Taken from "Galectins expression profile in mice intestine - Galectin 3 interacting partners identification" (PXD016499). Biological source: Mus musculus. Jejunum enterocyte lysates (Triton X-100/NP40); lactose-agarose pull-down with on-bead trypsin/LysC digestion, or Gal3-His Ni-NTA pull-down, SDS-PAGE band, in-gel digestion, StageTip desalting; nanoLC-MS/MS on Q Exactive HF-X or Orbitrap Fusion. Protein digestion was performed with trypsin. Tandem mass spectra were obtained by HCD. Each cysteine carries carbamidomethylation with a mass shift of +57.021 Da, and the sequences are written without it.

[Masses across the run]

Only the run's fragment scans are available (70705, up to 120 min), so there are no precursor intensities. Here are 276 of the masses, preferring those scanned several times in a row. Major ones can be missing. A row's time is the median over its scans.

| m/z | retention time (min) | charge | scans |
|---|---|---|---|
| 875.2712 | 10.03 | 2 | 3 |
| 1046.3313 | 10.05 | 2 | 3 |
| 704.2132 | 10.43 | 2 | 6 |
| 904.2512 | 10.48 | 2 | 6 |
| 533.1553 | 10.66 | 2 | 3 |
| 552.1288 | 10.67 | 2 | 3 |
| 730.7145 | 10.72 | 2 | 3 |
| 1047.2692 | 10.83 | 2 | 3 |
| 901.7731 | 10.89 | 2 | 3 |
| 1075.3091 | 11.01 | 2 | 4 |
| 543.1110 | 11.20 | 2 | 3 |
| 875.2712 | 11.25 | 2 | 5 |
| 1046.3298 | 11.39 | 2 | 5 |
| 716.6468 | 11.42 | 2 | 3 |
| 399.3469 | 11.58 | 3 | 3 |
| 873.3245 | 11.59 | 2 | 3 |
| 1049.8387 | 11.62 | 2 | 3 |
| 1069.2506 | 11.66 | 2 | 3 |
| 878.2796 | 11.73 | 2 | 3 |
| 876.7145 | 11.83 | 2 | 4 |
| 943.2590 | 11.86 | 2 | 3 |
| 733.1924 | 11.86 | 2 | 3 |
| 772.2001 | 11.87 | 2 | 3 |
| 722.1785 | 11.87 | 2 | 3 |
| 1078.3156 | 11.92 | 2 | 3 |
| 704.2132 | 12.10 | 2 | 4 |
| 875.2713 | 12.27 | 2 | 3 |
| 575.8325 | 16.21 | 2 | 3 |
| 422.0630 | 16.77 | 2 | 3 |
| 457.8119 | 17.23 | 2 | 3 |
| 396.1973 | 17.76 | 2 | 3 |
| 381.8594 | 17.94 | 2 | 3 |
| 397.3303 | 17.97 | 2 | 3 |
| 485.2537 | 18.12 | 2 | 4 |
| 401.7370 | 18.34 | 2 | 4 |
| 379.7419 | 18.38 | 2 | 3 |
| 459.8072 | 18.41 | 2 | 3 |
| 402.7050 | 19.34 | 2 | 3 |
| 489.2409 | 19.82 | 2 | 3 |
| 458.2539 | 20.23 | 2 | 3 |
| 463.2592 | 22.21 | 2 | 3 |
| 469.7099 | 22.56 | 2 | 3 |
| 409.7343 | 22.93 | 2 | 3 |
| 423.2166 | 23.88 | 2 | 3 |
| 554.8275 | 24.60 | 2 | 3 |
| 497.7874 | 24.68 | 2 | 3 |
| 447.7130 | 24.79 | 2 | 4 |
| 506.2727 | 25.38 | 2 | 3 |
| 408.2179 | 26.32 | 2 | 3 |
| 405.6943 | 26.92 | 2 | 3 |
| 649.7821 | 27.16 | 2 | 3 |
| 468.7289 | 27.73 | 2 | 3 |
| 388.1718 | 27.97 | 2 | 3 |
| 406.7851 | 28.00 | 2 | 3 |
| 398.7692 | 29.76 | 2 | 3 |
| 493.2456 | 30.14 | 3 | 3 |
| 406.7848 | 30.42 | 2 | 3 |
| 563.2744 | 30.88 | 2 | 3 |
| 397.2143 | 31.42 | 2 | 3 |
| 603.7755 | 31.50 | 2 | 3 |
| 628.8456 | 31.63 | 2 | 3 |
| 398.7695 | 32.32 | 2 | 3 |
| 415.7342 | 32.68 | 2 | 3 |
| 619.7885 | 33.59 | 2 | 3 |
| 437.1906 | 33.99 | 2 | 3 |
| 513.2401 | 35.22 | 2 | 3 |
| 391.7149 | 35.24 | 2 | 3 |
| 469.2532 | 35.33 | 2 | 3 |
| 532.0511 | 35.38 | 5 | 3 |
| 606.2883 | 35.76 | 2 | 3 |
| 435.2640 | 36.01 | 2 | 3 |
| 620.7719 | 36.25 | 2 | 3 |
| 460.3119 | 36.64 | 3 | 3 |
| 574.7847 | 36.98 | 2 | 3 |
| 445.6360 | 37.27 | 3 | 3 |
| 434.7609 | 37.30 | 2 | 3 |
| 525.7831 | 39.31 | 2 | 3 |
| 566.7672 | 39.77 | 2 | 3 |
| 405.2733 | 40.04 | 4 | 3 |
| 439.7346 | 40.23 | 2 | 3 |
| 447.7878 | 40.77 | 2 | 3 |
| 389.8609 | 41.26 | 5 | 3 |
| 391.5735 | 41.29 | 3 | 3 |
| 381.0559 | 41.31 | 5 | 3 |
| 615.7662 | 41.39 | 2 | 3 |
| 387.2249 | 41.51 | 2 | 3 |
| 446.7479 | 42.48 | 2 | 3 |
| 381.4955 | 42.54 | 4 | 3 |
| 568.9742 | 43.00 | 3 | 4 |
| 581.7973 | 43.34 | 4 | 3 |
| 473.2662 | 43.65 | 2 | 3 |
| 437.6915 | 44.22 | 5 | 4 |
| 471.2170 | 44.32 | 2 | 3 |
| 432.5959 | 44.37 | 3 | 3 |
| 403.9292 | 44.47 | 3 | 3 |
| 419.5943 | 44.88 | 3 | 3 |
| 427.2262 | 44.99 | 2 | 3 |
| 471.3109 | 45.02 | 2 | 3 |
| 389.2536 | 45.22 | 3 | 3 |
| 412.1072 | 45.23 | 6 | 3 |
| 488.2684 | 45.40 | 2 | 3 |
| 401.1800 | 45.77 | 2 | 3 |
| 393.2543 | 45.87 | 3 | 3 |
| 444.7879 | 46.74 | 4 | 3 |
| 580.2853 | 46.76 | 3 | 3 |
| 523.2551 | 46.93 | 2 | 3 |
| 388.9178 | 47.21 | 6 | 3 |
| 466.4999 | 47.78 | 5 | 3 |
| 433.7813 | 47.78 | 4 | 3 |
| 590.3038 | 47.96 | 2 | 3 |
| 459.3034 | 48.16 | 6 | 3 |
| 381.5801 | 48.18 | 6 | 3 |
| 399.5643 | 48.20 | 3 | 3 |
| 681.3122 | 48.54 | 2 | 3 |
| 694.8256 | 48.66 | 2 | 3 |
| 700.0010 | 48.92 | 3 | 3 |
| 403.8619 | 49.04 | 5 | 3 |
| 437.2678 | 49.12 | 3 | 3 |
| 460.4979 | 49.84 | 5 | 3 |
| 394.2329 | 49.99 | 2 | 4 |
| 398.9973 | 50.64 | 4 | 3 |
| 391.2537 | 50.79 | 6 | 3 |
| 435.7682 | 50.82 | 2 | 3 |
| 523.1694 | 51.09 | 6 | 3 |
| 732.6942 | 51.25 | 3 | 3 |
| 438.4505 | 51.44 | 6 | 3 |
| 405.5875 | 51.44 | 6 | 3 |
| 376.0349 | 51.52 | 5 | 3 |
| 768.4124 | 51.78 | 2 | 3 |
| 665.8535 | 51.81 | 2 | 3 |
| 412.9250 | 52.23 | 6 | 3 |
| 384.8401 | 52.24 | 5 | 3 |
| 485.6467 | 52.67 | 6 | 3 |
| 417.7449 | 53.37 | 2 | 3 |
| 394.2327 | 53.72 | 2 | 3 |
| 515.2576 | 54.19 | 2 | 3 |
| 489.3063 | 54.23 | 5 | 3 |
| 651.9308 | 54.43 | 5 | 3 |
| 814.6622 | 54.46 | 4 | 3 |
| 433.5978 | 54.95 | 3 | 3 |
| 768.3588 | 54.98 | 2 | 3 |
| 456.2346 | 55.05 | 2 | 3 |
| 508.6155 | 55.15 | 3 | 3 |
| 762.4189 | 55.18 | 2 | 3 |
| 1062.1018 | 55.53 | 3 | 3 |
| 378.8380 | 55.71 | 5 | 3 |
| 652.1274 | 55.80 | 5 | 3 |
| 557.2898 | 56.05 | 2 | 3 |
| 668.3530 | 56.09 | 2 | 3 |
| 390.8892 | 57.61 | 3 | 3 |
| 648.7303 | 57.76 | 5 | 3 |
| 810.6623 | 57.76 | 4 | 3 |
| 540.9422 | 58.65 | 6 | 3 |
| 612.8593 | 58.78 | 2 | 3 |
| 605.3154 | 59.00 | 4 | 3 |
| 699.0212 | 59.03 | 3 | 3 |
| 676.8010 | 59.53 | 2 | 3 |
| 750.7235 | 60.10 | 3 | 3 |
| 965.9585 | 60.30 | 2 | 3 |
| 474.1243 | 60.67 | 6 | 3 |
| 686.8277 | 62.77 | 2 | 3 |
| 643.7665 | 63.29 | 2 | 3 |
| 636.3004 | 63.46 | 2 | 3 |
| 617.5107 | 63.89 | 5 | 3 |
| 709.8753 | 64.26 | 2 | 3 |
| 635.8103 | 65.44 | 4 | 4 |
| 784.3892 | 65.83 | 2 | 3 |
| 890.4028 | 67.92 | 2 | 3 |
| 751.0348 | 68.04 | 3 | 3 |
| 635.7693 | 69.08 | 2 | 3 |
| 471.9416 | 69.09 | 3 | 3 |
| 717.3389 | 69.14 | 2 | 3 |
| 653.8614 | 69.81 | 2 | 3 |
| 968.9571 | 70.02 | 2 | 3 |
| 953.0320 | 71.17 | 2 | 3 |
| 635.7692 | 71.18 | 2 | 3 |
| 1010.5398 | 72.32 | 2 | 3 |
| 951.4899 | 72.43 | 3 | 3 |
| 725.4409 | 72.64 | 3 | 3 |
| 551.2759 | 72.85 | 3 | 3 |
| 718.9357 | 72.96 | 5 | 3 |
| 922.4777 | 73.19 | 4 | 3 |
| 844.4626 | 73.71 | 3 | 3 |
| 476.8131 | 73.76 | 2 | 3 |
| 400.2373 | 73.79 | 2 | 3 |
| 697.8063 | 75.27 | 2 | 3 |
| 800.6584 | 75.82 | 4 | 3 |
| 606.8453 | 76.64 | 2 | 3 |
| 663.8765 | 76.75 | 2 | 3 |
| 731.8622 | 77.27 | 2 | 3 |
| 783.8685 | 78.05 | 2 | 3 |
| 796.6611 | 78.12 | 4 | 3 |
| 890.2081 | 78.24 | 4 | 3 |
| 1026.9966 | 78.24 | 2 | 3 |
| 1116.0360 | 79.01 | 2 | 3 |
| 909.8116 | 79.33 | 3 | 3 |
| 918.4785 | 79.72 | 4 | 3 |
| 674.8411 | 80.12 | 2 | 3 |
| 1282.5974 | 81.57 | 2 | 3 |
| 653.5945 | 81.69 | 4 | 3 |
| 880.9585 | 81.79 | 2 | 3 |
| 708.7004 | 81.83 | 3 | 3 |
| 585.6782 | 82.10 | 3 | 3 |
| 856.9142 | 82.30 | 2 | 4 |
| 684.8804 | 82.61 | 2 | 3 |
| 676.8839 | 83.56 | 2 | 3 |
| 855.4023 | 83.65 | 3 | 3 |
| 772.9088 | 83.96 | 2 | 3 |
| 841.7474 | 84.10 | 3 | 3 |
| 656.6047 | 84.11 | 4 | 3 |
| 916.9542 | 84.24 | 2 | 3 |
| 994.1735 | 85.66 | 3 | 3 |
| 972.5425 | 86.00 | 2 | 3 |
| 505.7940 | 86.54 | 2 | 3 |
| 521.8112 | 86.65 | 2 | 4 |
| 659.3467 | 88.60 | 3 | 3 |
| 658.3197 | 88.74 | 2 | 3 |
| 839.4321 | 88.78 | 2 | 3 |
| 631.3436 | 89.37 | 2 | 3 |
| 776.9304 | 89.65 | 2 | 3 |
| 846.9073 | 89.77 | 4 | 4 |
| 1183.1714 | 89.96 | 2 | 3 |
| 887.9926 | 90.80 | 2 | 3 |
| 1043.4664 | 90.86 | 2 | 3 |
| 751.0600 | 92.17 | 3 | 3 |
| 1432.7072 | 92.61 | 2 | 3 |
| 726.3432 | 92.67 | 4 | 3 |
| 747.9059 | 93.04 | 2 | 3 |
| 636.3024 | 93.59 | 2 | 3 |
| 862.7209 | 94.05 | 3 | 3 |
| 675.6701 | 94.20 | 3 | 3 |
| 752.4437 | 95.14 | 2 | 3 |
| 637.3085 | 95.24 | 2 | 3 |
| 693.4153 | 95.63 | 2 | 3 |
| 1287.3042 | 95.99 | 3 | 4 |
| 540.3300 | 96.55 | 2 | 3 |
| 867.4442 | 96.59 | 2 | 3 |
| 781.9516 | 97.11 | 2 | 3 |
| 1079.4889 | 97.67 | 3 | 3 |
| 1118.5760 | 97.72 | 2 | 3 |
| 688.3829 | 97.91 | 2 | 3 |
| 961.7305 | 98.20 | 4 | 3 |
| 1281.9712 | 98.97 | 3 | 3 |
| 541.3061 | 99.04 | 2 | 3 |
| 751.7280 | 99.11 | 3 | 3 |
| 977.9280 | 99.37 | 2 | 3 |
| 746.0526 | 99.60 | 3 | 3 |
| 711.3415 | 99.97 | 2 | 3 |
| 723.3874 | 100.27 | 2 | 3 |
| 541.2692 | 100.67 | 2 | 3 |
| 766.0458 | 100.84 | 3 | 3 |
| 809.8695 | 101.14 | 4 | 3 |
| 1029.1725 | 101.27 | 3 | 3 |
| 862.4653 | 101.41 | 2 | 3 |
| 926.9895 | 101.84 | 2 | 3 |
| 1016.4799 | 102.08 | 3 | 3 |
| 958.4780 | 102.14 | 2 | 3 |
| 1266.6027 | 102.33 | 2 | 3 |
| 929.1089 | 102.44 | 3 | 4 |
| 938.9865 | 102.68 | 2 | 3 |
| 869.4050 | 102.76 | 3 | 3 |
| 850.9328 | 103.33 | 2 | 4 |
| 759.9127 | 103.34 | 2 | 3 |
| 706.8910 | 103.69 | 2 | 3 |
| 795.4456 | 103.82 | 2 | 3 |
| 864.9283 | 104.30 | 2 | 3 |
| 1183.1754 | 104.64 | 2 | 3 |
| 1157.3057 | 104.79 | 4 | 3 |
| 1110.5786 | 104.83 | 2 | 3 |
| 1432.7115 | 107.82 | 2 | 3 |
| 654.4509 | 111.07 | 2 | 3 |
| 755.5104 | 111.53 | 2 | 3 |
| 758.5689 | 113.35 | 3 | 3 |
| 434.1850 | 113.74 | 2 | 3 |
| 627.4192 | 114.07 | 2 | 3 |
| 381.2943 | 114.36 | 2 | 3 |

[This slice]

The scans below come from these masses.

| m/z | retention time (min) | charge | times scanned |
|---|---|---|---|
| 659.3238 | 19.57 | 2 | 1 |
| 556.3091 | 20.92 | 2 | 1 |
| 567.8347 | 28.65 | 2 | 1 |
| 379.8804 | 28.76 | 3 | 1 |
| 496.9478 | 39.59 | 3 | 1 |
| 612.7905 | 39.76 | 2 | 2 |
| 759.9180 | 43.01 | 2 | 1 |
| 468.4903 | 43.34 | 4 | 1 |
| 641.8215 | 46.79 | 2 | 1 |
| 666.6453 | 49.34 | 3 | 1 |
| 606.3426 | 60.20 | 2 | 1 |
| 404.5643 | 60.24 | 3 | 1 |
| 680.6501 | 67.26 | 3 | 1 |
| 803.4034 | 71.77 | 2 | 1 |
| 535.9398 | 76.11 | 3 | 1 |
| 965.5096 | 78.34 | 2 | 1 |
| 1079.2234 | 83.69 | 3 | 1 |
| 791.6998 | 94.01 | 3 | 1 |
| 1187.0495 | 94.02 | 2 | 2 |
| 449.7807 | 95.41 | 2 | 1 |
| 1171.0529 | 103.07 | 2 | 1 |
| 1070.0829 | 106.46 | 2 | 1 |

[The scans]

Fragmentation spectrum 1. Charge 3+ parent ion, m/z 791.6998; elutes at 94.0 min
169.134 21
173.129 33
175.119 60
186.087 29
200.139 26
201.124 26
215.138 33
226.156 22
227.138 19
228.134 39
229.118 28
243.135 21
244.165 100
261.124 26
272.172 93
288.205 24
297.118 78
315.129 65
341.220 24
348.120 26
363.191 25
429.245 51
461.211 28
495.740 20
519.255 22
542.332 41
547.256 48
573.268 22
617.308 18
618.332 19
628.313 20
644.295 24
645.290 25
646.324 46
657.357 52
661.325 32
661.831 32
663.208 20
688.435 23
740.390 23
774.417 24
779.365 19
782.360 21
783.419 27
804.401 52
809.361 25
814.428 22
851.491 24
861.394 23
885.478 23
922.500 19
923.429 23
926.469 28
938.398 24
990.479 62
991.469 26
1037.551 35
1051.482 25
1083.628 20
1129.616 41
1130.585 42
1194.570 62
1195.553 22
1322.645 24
Fragment matches:
  226.156 y2-H2O
  227.138 y2-NH3
  244.165 y2
  297.118 b3-H2O
  315.129 b3
  429.245 y4
  461.211 internal-AM[+15.9949]EL
  495.740 y8++
  542.332 y5
  573.268 b5-H2O
  644.295 b6-H2O
  645.290 b6-NH3
  657.357 y6
  804.401 y7
  809.361 b7
  938.398 b8
  990.479 y8
  1051.482 b9
  1194.570 y10
  1322.645 y11
Ranked matches:
- EGQLYAM[+15.9949]ELQGFWM[+15.9949]DIGQPK | 0.99

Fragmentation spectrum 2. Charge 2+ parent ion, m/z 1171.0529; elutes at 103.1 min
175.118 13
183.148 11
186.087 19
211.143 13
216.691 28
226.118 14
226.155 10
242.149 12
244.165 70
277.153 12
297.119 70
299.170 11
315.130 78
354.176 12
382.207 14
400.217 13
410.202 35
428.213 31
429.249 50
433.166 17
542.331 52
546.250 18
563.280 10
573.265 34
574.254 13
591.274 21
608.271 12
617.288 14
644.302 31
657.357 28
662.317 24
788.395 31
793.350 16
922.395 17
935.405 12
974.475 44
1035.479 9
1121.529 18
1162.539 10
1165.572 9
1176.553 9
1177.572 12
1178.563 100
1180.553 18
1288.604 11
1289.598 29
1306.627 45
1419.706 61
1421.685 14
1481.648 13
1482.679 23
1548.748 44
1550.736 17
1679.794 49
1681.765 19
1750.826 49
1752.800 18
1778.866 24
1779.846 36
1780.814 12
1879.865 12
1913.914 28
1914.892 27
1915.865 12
Compared with scan 1, this peptide measures about 31.99 Da lighter. Shared peaks include that scan's b3, y2, y4, y5 and y6.
Fragment matches:
  186.087 internal-GQ
  226.118 internal-QP
  226.155 y2-H2O
  242.149 internal-QL
  244.165 y2
  277.153 internal-LY
  297.119 b3-H2O
  299.170 internal-GQL
  315.130 b3
  400.217 a4
  410.202 b4-H2O
  428.213 b4
  429.249 y4
  542.331 y5
  563.280 a5
  573.265 b5-H2O
  574.254 b5-NH3
  591.274 b5
  644.302 b6-H2O
  657.357 y6
  662.317 b6
  788.395 y7
  793.350 b7
  922.395 b8
  974.475 y8
  1035.479 b9
  1162.539 p-NH3++
  1178.563 y10
  1288.604 y11-H2O
  1289.598 y11-NH3
  1306.627 y11
  1419.706 y12
  1548.748 y13
  1679.794 y14
  1750.826 y15
Ranked matches:
- EGQLYAMELQGFWMDIGQPK | 0.99

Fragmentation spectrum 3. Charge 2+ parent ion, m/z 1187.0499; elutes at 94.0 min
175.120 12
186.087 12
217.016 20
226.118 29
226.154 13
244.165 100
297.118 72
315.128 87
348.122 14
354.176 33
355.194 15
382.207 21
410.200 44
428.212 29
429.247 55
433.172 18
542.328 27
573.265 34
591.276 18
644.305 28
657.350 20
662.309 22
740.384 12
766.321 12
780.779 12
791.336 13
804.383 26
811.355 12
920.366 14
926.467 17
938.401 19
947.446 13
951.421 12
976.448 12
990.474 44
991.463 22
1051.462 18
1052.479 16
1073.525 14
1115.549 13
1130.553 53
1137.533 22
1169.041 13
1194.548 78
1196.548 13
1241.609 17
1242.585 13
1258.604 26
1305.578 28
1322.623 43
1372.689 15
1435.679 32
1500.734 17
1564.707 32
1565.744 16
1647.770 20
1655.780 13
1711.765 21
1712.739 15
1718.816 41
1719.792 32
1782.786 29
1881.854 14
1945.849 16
Same neutral mass as scan 1, at another charge and at about the same time. Recurring here: that scan's y2, y4, y5, y6, y7, y8, y10 and y11.
Fragment matches:
  186.087 internal-GQ
  226.118 internal-QP
  226.154 y2-H2O
  244.165 y2
  297.118 b3-H2O
  315.128 b3
  348.122 internal-AM[+15.9949]E
  355.194 y3-NH3
  410.200 b4-H2O
  428.212 b4
  429.247 y4
  433.172 internal-M[+15.9949]DIG
  542.328 y5
  573.265 b5-H2O
  591.276 b5
  644.305 b6-H2O
  657.350 y6
  662.309 b6
  740.384 y7-CH4SO
  791.336 b7-H2O
  804.383 y7
  920.366 b8-H2O
  926.467 y8-CH4SO
  938.401 b8
  990.474 y8
  1051.462 b9
  1130.553 y10-CH4SO
  1137.533 y9
  1194.548 y10
  1305.578 y11-NH3
  1322.623 y11
  1435.679 y12
  1500.734 y13-CH4SO
  1564.707 y13
  1647.770 y14-CH4SO
  1711.765 y14
  1718.816 y15-CH4SO
  1782.786 y15
  1945.849 y16
Ranked matches:
- EGQLYAM[+15.9949]ELQGFWM[+15.9949]DIGQPK | 0.99

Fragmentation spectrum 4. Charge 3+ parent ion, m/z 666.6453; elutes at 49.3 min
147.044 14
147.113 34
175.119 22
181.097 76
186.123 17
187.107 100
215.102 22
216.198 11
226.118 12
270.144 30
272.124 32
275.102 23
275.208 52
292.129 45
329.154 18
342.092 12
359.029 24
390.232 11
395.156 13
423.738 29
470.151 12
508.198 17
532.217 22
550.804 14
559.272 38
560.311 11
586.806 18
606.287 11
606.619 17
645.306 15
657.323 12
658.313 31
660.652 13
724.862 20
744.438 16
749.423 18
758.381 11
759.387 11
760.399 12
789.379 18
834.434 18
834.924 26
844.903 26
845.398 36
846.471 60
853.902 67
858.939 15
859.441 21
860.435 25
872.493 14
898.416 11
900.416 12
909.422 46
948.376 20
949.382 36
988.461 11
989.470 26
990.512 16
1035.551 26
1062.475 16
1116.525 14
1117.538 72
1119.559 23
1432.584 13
Fragment matches:
  147.113 y1
  187.107 y3-NH3++
  275.102 b2-NH3
  275.208 y2
  292.129 b2
  390.232 y3
  586.806 y9++
  724.862 y11++
  789.379 y12++
  844.903 y13-H2O++
  845.398 y13-NH3++
  853.902 y13++
  909.422 y14-NH3++
  1035.551 y8
Ranked matches:
- YQEEFEHFQQELDKK | 0.99

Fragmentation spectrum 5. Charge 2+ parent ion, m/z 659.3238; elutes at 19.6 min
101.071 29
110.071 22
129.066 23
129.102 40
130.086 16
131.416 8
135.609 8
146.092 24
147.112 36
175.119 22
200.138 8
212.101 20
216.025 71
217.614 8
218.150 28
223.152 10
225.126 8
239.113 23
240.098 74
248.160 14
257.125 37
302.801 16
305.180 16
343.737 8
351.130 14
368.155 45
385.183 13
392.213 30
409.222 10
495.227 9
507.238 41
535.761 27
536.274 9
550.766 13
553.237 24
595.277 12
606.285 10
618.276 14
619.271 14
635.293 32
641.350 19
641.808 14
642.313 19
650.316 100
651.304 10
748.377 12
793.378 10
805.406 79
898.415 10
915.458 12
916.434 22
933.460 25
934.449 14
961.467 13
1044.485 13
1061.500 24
Fragment matches:
  101.071 a1
  129.102 y1-H2O
  130.086 y1-NH3
  147.112 y1
  200.138 y2-H2O
  218.150 y2
  239.113 b2-H2O
  240.098 b2-NH3
  257.125 b2
  305.180 y3
  368.155 b3-NH3
  385.183 b3
  392.213 y4
  495.227 b4-H2O
  507.238 y5
  553.237 b5-NH3
  618.276 y6-NH3
  635.293 y6
  650.316 p-H2O++
  748.377 y7
  805.406 y8
  915.458 y9-H2O
  916.434 y9-NH3
  933.460 y9
  1044.485 y10-NH3
Ranked matches:
- QQQQGLQDSSAK | 0.99

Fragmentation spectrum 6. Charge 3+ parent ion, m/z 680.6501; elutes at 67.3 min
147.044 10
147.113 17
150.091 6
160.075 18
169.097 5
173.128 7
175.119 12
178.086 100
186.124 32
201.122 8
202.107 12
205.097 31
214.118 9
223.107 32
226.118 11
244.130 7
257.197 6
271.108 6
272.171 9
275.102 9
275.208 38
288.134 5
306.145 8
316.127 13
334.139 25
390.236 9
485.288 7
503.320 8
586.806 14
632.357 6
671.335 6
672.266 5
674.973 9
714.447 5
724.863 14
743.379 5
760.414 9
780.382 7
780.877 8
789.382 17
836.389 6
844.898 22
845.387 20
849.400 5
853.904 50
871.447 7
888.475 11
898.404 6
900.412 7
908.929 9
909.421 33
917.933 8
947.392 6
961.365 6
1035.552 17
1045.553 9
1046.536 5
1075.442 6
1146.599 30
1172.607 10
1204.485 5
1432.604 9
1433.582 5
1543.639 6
Relative to scan 4, the neutral mass is about 42.01 Da heavier. Recurring here: scan 4's y1, y2, y3, y8, y9++, y11++, y12++ and y13++. Moved by the same mass: that scan's b2 to 334.139.
Fragment matches:
  147.113 y1
  178.086 a1
  244.130 internal-DK
  257.197 y2-H2O
  275.208 y2
  306.145 a2
  316.127 b2-H2O
  334.139 b2
  390.236 y3
  503.320 y4
  586.806 y9++
  632.357 y5
  674.973 p-NH3+++
  724.863 y11++
  760.414 y6
  780.382 y12-H2O++
  780.877 y12-NH3++
  789.382 y12++
  844.898 y13-H2O++
  845.387 y13-NH3++
  853.904 y13++
  871.447 y7-NH3
  888.475 y7
  908.929 y14-H2O++
  909.421 y14-NH3++
  917.933 y14++
  1035.552 y8
  1172.607 y9
Ranked matches:
- [+42.0106]-YQEEFEHFQQELDKK | 0.80

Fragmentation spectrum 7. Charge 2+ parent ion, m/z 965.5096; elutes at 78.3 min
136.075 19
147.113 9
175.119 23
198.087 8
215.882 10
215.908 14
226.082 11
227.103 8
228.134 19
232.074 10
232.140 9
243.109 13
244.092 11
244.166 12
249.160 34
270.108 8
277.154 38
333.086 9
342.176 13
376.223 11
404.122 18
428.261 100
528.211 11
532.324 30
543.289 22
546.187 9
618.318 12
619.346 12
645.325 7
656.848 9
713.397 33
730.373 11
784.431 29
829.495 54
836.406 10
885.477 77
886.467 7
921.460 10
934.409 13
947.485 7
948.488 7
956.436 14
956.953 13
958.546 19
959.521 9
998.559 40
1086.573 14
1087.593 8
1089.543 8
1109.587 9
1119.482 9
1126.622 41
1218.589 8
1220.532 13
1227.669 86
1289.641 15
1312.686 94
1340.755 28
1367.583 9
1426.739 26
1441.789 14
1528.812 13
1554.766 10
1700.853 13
Fragment matches:
  136.075 Y immonium
  175.119 y1
  249.160 a2
  277.154 b2
  342.176 internal-VQN
  376.223 b3
  532.324 y4
  618.318 b5
  619.346 y5
  656.848 y11++
  829.495 y7
  958.546 y8
  1086.573 y9
  1312.686 y11
  1426.739 y12
  1554.766 y13
Ranked matches:
- YIVQNPEQEPLSPFLR | 0.99
Looks chimeric with: ACGDSTLTQITAGLDPVGR, 2+, precursor 966.48. Ions: b2 232.074, y2 232.140, b4 404.122, y4 428.261, y5 543.289, y7 713.397, y8 784.431, y9 885.477, y10 998.559, y11 1126.622, y12 1227.669, y13 1340.755

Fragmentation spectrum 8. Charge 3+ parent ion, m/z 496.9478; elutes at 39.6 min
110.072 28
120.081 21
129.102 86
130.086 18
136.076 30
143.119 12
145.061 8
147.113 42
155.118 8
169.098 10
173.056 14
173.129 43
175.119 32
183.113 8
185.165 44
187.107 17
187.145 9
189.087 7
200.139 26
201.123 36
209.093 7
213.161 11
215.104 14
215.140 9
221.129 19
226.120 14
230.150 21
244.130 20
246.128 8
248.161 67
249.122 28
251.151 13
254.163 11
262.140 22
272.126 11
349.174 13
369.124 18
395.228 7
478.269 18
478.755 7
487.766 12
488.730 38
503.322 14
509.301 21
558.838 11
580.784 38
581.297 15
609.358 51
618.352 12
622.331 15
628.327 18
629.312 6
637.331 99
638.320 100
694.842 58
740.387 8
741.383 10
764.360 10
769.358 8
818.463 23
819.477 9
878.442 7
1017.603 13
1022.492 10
Fragment matches:
  129.102 y1-H2O
  130.086 y1-NH3
  145.061 a2
  147.113 y1
  173.056 b2
  187.107 y3-NH3++
  244.130 a3
  262.140 y2
  272.126 b3
  503.322 y4
  509.301 y9++
  558.838 y10++
  609.358 y11++
  618.352 y5
  740.387 b8-H2O
  741.383 b8-NH3
  818.463 y7
  1017.603 y9
Ranked matches:
- DGVTVAKSIDLKDK | 0.99

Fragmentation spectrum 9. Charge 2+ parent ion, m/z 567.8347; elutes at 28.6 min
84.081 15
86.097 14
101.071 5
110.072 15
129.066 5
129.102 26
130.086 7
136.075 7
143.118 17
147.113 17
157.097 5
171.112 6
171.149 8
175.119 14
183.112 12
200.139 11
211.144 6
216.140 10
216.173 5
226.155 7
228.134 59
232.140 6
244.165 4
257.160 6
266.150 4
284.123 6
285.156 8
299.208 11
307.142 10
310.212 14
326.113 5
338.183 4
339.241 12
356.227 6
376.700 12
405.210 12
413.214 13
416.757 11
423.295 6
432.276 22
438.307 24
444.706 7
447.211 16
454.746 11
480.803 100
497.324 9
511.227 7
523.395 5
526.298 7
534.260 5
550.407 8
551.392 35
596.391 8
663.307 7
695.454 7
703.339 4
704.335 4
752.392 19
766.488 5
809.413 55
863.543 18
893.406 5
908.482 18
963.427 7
Fragment matches:
  84.081 K-NH3 immonium
  129.102 y1-H2O
  130.086 y1-NH3
  147.113 y1
  226.155 y2-H2O
  244.165 y2
  266.150 internal-PPA
  432.276 y8++
  480.803 y9++
  497.324 y4
  596.391 y5
  695.454 y6
  766.488 y7
  863.543 y8
Ranked matches:
- SSPPAVVPRPK | 0.99
Looks chimeric with: AGVVGPELHEK, 2+, precursor 568.31. Ions: b2 129.066, b3 228.134, y3 413.214, y4 526.298, y6 752.392, y7 809.413, y8 908.482

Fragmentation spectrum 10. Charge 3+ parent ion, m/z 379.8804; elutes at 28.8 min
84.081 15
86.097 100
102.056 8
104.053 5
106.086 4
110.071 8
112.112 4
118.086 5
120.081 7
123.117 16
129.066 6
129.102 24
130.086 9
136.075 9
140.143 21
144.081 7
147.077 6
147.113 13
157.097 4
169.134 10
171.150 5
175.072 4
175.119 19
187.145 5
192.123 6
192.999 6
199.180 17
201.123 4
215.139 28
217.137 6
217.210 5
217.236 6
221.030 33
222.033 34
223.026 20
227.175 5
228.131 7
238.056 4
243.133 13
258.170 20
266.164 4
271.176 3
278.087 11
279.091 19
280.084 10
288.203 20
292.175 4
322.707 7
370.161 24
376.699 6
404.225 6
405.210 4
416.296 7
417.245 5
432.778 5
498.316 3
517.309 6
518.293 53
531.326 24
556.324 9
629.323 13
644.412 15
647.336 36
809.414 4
Fragment matches: none made
Ranked matches: unidentified

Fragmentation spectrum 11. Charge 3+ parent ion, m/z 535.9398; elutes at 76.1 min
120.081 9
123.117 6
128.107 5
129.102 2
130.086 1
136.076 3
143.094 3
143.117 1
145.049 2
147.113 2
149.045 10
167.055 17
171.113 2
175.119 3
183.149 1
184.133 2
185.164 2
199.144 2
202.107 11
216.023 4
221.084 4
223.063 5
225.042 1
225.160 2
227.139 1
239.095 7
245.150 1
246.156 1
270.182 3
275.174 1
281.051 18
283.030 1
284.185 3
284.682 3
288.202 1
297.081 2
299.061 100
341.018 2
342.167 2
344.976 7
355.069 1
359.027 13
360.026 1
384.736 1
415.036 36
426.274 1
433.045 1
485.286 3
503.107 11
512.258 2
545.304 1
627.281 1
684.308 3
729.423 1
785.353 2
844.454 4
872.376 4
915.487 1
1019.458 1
Fragment matches:
  120.081 F immonium
  143.117 a2
  171.113 b2
  175.119 y1
  246.156 y2
  270.182 b3
  512.258 y4
  627.281 y5
  684.308 y6
  785.353 y7
  872.376 y8
  1019.458 y9
Ranked matches:
- LGVLGFFSTGDEHAR | 0.90

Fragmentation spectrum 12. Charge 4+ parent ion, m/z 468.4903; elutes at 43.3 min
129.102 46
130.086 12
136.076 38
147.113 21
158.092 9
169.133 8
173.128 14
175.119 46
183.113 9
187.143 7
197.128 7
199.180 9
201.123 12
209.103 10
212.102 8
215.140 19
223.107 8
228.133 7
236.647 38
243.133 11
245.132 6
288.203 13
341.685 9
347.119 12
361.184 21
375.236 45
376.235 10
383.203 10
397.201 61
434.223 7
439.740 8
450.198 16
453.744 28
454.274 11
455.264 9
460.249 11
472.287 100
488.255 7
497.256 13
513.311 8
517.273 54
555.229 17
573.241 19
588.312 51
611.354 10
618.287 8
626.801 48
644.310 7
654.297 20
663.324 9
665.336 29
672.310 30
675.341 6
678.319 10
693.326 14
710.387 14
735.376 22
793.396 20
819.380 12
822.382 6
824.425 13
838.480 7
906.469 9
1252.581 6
Fragment matches:
  158.092 y1-NH3
  173.128 internal-IS-CO
  175.119 y1
  183.113 internal-IS-H2O
  201.123 internal-IS
  215.140 a2
  228.133 y4-NH3++
  236.647 y4++
  243.133 b2
  288.203 y2
  347.119 internal-SSGD
  375.236 y3
  397.201 b6++
  453.744 b7++
  454.274 y4-H2O
  455.264 y4-NH3
  472.287 y4
  488.255 b8-H2O++
  497.256 b8++
  618.287 b11-NH3++
  626.801 b11++
  665.336 b5
  793.396 b6
  906.469 b7
  1252.581 b11
Ranked matches:
- IEREHQISSGDFPSLR | 0.99

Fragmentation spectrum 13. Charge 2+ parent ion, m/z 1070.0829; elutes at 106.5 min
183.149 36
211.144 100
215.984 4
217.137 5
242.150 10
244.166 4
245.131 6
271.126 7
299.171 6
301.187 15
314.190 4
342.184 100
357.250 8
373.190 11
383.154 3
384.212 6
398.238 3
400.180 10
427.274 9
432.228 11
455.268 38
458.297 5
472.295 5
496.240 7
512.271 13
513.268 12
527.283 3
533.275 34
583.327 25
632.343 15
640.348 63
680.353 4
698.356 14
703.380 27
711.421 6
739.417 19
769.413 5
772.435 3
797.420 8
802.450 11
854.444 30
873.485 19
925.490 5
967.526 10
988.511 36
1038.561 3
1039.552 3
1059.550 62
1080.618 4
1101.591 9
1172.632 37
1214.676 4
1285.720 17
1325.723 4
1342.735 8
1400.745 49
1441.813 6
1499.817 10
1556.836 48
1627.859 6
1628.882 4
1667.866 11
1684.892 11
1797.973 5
Fragment matches:
  299.171 b3
  512.271 y4
  739.417 y6
  925.490 y8
  988.511 b17-NH3++
  1038.561 y9
  1101.591 b9
  1214.676 b10
  1325.723 b11-H2O
  1400.745 b12
  1556.836 y13
Ranked matches:
- AVQHFYNIKLEGKVPMHK | 0.80

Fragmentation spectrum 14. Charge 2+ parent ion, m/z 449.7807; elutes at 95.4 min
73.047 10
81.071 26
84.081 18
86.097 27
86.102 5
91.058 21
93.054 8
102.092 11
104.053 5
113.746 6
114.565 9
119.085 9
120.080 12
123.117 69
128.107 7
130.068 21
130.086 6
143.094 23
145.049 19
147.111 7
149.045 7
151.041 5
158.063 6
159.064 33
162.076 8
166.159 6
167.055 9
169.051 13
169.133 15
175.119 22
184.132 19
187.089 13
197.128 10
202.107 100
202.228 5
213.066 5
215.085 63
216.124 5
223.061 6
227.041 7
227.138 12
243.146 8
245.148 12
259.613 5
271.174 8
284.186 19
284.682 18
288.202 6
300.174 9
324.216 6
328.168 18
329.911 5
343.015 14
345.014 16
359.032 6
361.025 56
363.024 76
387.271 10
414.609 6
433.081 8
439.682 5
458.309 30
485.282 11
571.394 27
Fragment matches:
  86.097 L/I immonium
  104.053 M immonium
  130.068 a1
  158.063 b1
  175.119 y1
  187.089 a2
  215.085 b2
  271.174 y2-NH3
  288.202 y2
  300.174 a3
  328.168 b3
  387.271 y3
  458.309 y4
  571.394 y5
Ranked matches:
- [+26.0157]-MGLLAVLR | 0.90

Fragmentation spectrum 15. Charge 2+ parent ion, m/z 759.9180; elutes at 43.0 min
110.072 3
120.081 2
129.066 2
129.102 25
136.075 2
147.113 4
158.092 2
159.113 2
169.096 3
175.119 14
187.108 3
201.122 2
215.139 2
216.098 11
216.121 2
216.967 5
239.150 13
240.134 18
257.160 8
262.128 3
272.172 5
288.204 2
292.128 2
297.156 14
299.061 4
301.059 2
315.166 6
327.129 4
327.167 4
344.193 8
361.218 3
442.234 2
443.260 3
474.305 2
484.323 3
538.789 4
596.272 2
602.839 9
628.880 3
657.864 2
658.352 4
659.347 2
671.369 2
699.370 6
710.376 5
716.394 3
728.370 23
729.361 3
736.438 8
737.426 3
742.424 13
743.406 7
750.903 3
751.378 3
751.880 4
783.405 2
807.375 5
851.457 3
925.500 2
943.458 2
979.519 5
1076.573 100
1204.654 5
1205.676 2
Fragment matches:
  129.066 internal-GA
  136.075 Y immonium
  158.092 y1-NH3
  159.113 a2
  169.096 b2-H2O
  175.119 y1
  187.108 b2
  201.122 internal-LS
  216.098 internal-SQ
  257.160 y2-NH3
  297.156 b3-H2O
  315.166 b3
  344.193 y3-NH3
  361.218 y3
  443.260 b4
  474.305 y4
  538.789 y10++
  602.839 y11++
  657.864 y12-H2O++
  658.352 y12-NH3++
  710.376 y13++
  736.438 y6
  750.903 p-H2O++
  783.405 b8
  851.457 y7
  979.519 y9
  1076.573 y10
  1204.654 y11
Ranked matches:
- VSQKPGADYVLSVR | 0.99

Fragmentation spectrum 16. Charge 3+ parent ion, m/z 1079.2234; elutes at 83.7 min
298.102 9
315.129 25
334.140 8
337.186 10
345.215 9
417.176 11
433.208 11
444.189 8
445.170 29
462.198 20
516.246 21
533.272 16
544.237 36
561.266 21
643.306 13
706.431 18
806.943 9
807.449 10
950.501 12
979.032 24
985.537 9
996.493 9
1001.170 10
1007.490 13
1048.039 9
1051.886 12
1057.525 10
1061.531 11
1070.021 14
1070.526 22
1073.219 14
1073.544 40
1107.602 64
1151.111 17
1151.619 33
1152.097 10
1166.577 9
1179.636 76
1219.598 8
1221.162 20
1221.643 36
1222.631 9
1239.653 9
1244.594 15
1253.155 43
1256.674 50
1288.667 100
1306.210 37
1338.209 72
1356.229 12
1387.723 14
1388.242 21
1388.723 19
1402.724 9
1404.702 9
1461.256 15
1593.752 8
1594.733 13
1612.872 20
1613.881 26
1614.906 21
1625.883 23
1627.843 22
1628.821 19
Fragment matches:
  298.102 b3-NH3
  315.129 b3
  334.140 internal-GEF
  433.208 internal-GEFV
  444.189 b4-H2O
  445.170 b4-NH3
  462.198 b4
  533.272 a5
  544.237 b5-NH3
  561.266 b5
  643.306 b6-NH3
  985.537 y19++
  1073.219 p-H2O+++
  1073.544 p-NH3+++
  1107.602 y21++
  1151.111 y22++
  1151.619 y22++ isotope
  1179.636 y23++
  1253.155 y24++
  1256.674 y25-CH4SO++
  1288.667 y25++
  1338.209 y26++
  1387.723 y27++
  1461.256 y28++
Ranked matches:
- QGEFVVAM[+15.9949]GSPFALQNTITSGIVSSAQRPAR | 0.90

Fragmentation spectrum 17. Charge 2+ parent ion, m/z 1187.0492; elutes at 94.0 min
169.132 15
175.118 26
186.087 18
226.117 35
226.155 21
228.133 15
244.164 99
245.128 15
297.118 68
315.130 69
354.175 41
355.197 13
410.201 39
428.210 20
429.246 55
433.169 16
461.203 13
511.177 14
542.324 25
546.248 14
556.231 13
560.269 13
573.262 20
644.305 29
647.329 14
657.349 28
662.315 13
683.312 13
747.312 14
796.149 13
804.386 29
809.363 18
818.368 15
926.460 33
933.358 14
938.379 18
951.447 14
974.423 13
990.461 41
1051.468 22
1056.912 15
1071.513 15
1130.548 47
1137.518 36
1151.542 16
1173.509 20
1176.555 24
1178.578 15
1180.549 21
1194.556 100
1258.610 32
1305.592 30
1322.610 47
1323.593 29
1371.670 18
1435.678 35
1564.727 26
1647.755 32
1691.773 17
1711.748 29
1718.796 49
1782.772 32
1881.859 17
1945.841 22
The same precursor as scan 3 and at about the same time. Recurring here: scan 3's y9, y10, y11, y12, y13, y14, y15 and y16.
Fragment matches:
  186.087 internal-GQ
  226.117 internal-QP
  226.155 y2-H2O
  244.164 y2
  297.118 b3-H2O
  315.130 b3
  355.197 y3-NH3
  410.201 b4-H2O
  428.210 b4
  429.246 y4
  433.169 internal-M[+15.9949]DIG
  461.203 internal-AM[+15.9949]EL
  511.177 internal-YAM[+15.9949]E
  542.324 y5
  573.262 b5-H2O
  644.305 b6-H2O
  657.349 y6
  662.315 b6
  804.386 y7
  809.363 b7
  926.460 y8-CH4SO
  938.379 b8
  990.461 y8
  1051.468 b9
  1130.548 y10-CH4SO
  1137.518 y9
  1176.555 y10-H2O
  1194.556 y10
  1258.610 y11-CH4SO
  1305.592 y11-NH3
  1322.610 y11
  1435.678 y12
  1564.727 y13
  1711.748 y14
  1718.796 y15-CH4SO
  1782.772 y15
  1881.859 y16-CH4SO
  1945.841 y16
Ranked matches:
- EGQLYAM[+15.9949]ELQGFWM[+15.9949]DIGQPK | 0.99

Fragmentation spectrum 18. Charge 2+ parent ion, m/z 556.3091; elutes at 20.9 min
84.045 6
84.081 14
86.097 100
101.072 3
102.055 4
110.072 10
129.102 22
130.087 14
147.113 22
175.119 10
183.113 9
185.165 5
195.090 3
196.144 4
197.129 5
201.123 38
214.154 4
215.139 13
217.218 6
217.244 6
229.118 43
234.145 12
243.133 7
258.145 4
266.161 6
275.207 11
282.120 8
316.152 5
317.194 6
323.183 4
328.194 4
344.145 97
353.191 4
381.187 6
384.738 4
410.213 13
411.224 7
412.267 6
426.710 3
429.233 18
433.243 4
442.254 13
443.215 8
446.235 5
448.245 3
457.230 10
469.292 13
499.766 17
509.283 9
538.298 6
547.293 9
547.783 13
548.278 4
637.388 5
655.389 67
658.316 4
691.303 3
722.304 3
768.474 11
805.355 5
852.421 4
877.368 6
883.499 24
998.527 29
Fragment matches:
  84.081 K-NH3 immonium
  86.097 L/I immonium
  110.072 H immonium
  129.102 y1-H2O
  130.087 y1-NH3
  147.113 y1
  195.090 internal-GH
  201.123 a2
  229.118 b2
  266.161 internal-HK
  275.207 y2
  282.120 internal-SGH
  316.152 a3
  323.183 internal-GHK
  328.194 y6++
  344.145 b3
  381.187 internal-VSGH
  384.738 y7++
  410.213 internal-SGHK
  412.267 y3
  429.233 a4
  442.254 y8++
  443.215 internal-DDIV
  457.230 b4
  469.292 y4
  499.766 y9++
  655.389 y6
  768.474 y7
  883.499 y8
  998.527 y9
Ranked matches:
- IDDIVSGHKK | 0.99

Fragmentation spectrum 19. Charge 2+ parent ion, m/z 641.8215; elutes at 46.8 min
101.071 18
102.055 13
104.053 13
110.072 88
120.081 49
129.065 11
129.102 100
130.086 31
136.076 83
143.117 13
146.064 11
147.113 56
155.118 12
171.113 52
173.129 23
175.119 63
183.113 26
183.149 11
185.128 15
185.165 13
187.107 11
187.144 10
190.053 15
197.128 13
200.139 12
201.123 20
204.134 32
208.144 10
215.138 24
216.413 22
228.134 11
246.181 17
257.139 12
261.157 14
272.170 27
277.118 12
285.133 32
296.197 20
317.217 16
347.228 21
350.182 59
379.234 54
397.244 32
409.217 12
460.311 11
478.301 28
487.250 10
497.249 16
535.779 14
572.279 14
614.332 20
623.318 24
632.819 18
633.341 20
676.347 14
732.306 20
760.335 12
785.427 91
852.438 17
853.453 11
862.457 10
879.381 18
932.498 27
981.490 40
Fragment matches:
  102.055 E immonium
  104.053 M immonium
  129.102 y1-H2O
  130.086 y1-NH3
  136.076 Y immonium
  146.064 a1
  147.113 y1
  187.107 y2-NH3
  204.134 y2
  317.217 y3
  632.819 p-H2O++
  852.438 y8
  981.490 y9
Ranked matches:
- [+42.0106]-MKETAEAYLGK | 0.90

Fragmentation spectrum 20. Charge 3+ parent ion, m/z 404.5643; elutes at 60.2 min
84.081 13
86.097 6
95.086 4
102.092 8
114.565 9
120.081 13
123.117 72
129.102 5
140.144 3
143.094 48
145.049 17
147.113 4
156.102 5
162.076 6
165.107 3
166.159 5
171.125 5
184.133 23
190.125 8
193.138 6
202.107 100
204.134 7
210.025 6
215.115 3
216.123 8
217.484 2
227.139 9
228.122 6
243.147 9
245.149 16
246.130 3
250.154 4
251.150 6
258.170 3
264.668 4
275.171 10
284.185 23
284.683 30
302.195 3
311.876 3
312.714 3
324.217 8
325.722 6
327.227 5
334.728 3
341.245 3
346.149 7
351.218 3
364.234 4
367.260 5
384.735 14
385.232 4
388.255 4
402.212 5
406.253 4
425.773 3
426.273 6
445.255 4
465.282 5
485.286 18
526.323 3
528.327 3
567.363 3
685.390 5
Fragment matches:
  84.081 K-NH3 immonium
  86.097 L/I immonium
  120.081 F immonium
  129.102 y1-H2O
  147.113 y1
  204.134 y2
  251.150 b2
  275.171 y3
  364.234 b3
  388.255 y4
  465.282 b4
Ranked matches:
- IHLTPDFLAGK | 0.90

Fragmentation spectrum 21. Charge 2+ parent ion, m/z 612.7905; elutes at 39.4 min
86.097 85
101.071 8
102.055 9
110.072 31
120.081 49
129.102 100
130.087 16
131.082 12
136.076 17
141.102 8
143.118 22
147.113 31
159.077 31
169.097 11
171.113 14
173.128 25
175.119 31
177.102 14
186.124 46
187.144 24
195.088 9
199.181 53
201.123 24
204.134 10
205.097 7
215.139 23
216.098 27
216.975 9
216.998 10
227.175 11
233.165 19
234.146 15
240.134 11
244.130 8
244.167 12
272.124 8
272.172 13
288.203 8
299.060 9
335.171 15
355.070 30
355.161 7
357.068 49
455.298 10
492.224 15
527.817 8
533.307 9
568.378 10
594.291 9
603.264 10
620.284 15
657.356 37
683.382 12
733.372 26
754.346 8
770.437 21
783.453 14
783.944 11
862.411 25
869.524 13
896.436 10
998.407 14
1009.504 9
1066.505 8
Fragment matches:
  86.097 L/I immonium
  101.071 Q immonium
  102.055 E immonium
  120.081 F immonium
  129.102 y1-H2O
  130.087 y1-NH3
  131.082 a2
  147.113 y1
  159.077 b2
  216.098 b3
  234.146 y2
  492.224 y4
  603.264 y5-NH3
  620.284 y5
  733.372 y6
  1066.505 y9
Ranked matches:
- TGGFEIQEESK | 0.99
Looks chimeric with: AVGKVIPELNGK, 2+, precursor 612.87. Ions: b2 171.113, y2 204.134, b5 455.298, b6 568.378, y6 657.356, y7 770.437

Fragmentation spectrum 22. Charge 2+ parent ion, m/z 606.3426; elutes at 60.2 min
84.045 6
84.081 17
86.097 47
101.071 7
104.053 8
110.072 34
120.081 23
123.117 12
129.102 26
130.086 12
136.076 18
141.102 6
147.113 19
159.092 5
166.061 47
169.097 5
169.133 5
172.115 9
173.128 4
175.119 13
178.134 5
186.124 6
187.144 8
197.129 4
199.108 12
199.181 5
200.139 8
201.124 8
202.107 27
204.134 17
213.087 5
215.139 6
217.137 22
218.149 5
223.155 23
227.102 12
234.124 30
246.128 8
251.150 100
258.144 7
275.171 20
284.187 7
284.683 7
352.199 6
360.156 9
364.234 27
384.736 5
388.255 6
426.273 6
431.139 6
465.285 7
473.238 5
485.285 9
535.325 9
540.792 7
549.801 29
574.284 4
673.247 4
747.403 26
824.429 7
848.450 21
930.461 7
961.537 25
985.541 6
The same neutral mass as scan 20, in a different charge state and at about the same time. Recurring here: scan 20's b2, b3, b4, y1, y2, y3 and y4.
Fragment matches:
  84.081 K-NH3 immonium
  86.097 L/I immonium
  110.072 H immonium
  120.081 F immonium
  129.102 y1-H2O
  130.086 y1-NH3
  147.113 y1
  186.124 y2-H2O
  187.144 internal-LT-CO
  197.129 internal-LT-H2O
  199.108 internal-TP
  204.134 y2
  213.087 internal-PD
  215.139 internal-LT
  223.155 a2
  251.150 b2
  258.144 y3-NH3
  275.171 y3
  352.199 internal-HLT
  360.156 internal-PDF
  364.234 b3
  388.255 y4
  465.285 b4
  473.238 internal-PDFL
  535.325 y5
  540.792 y10-H2O++
  549.801 y10++
  747.403 y7
  824.429 b7
  848.450 y8
  961.537 y9
Ranked matches:
- IHLTPDFLAGK | 0.99

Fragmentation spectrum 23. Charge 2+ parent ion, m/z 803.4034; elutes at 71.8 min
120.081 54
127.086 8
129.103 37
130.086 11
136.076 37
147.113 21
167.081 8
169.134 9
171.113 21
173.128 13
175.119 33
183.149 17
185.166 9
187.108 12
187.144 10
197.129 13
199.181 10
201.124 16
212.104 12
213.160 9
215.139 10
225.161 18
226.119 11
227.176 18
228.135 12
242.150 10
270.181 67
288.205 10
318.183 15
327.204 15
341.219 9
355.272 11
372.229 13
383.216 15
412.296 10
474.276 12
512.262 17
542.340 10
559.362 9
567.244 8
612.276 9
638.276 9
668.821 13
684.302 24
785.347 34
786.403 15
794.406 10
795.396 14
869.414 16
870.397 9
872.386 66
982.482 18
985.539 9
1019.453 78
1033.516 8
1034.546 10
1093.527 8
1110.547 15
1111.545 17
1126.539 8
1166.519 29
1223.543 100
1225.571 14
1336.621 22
Same neutral mass as scan 11, at another charge, but 4 min earlier. The peaks in common include that scan's b2, b3, y1, y4, y6, y7, y8 and y9.
Fragment matches:
  120.081 F immonium
  171.113 b2
  175.119 y1
  185.166 internal-VL-CO
  213.160 internal-VL
  270.181 b3
  318.183 internal-LGF
  327.204 internal-GVLG
  383.216 y3
  512.262 y4
  612.276 y11++
  668.821 y12++
  684.302 y6
  785.347 y7
  794.406 p-H2O++
  872.386 y8
  1019.453 y9
  1166.519 y10
  1223.543 y11
  1336.621 y12
Ranked matches:
- LGVLGFFSTGDEHAR | 0.99

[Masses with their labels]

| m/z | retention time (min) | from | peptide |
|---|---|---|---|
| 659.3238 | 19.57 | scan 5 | QQQQGLQDSSAK |
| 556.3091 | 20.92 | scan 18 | IDDIVSGHKK |
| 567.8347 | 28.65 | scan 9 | SSPPAVVPRPK |
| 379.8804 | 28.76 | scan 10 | unlabelled |
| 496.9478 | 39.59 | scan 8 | DGVTVAKSIDLKDK |
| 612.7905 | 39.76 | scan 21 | TGGFEIQEESK |
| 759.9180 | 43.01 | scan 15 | VSQKPGADYVLSVR |
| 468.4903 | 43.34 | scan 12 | IEREHQISSGDFPSLR |
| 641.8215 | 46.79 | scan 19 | [+42.0106]-MKETAEAYLGK |
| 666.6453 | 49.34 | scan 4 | YQEEFEHFQQELDKK |
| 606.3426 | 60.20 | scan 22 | IHLTPDFLAGK |
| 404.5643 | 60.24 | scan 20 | IHLTPDFLAGK |
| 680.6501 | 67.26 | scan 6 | [+42.0106]-YQEEFEHFQQELDKK (uncertain) |
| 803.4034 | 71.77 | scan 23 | LGVLGFFSTGDEHAR |
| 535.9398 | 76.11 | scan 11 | LGVLGFFSTGDEHAR |
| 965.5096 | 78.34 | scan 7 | YIVQNPEQEPLSPFLR |
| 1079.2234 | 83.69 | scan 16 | QGEFVVAM[+15.9949]GSPFALQNTITSGIVSSAQRPAR |
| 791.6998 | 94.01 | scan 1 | EGQLYAM[+15.9949]ELQGFWM[+15.9949]DIGQPK |
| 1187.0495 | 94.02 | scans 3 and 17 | EGQLYAM[+15.9949]ELQGFWM[+15.9949]DIGQPK |
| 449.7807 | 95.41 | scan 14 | [+26.0157]-MGLLAVLR |
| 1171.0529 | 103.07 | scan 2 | EGQLYAMELQGFWMDIGQPK |
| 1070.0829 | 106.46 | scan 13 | AVQHFYNIKLEGKVPMHK (uncertain) |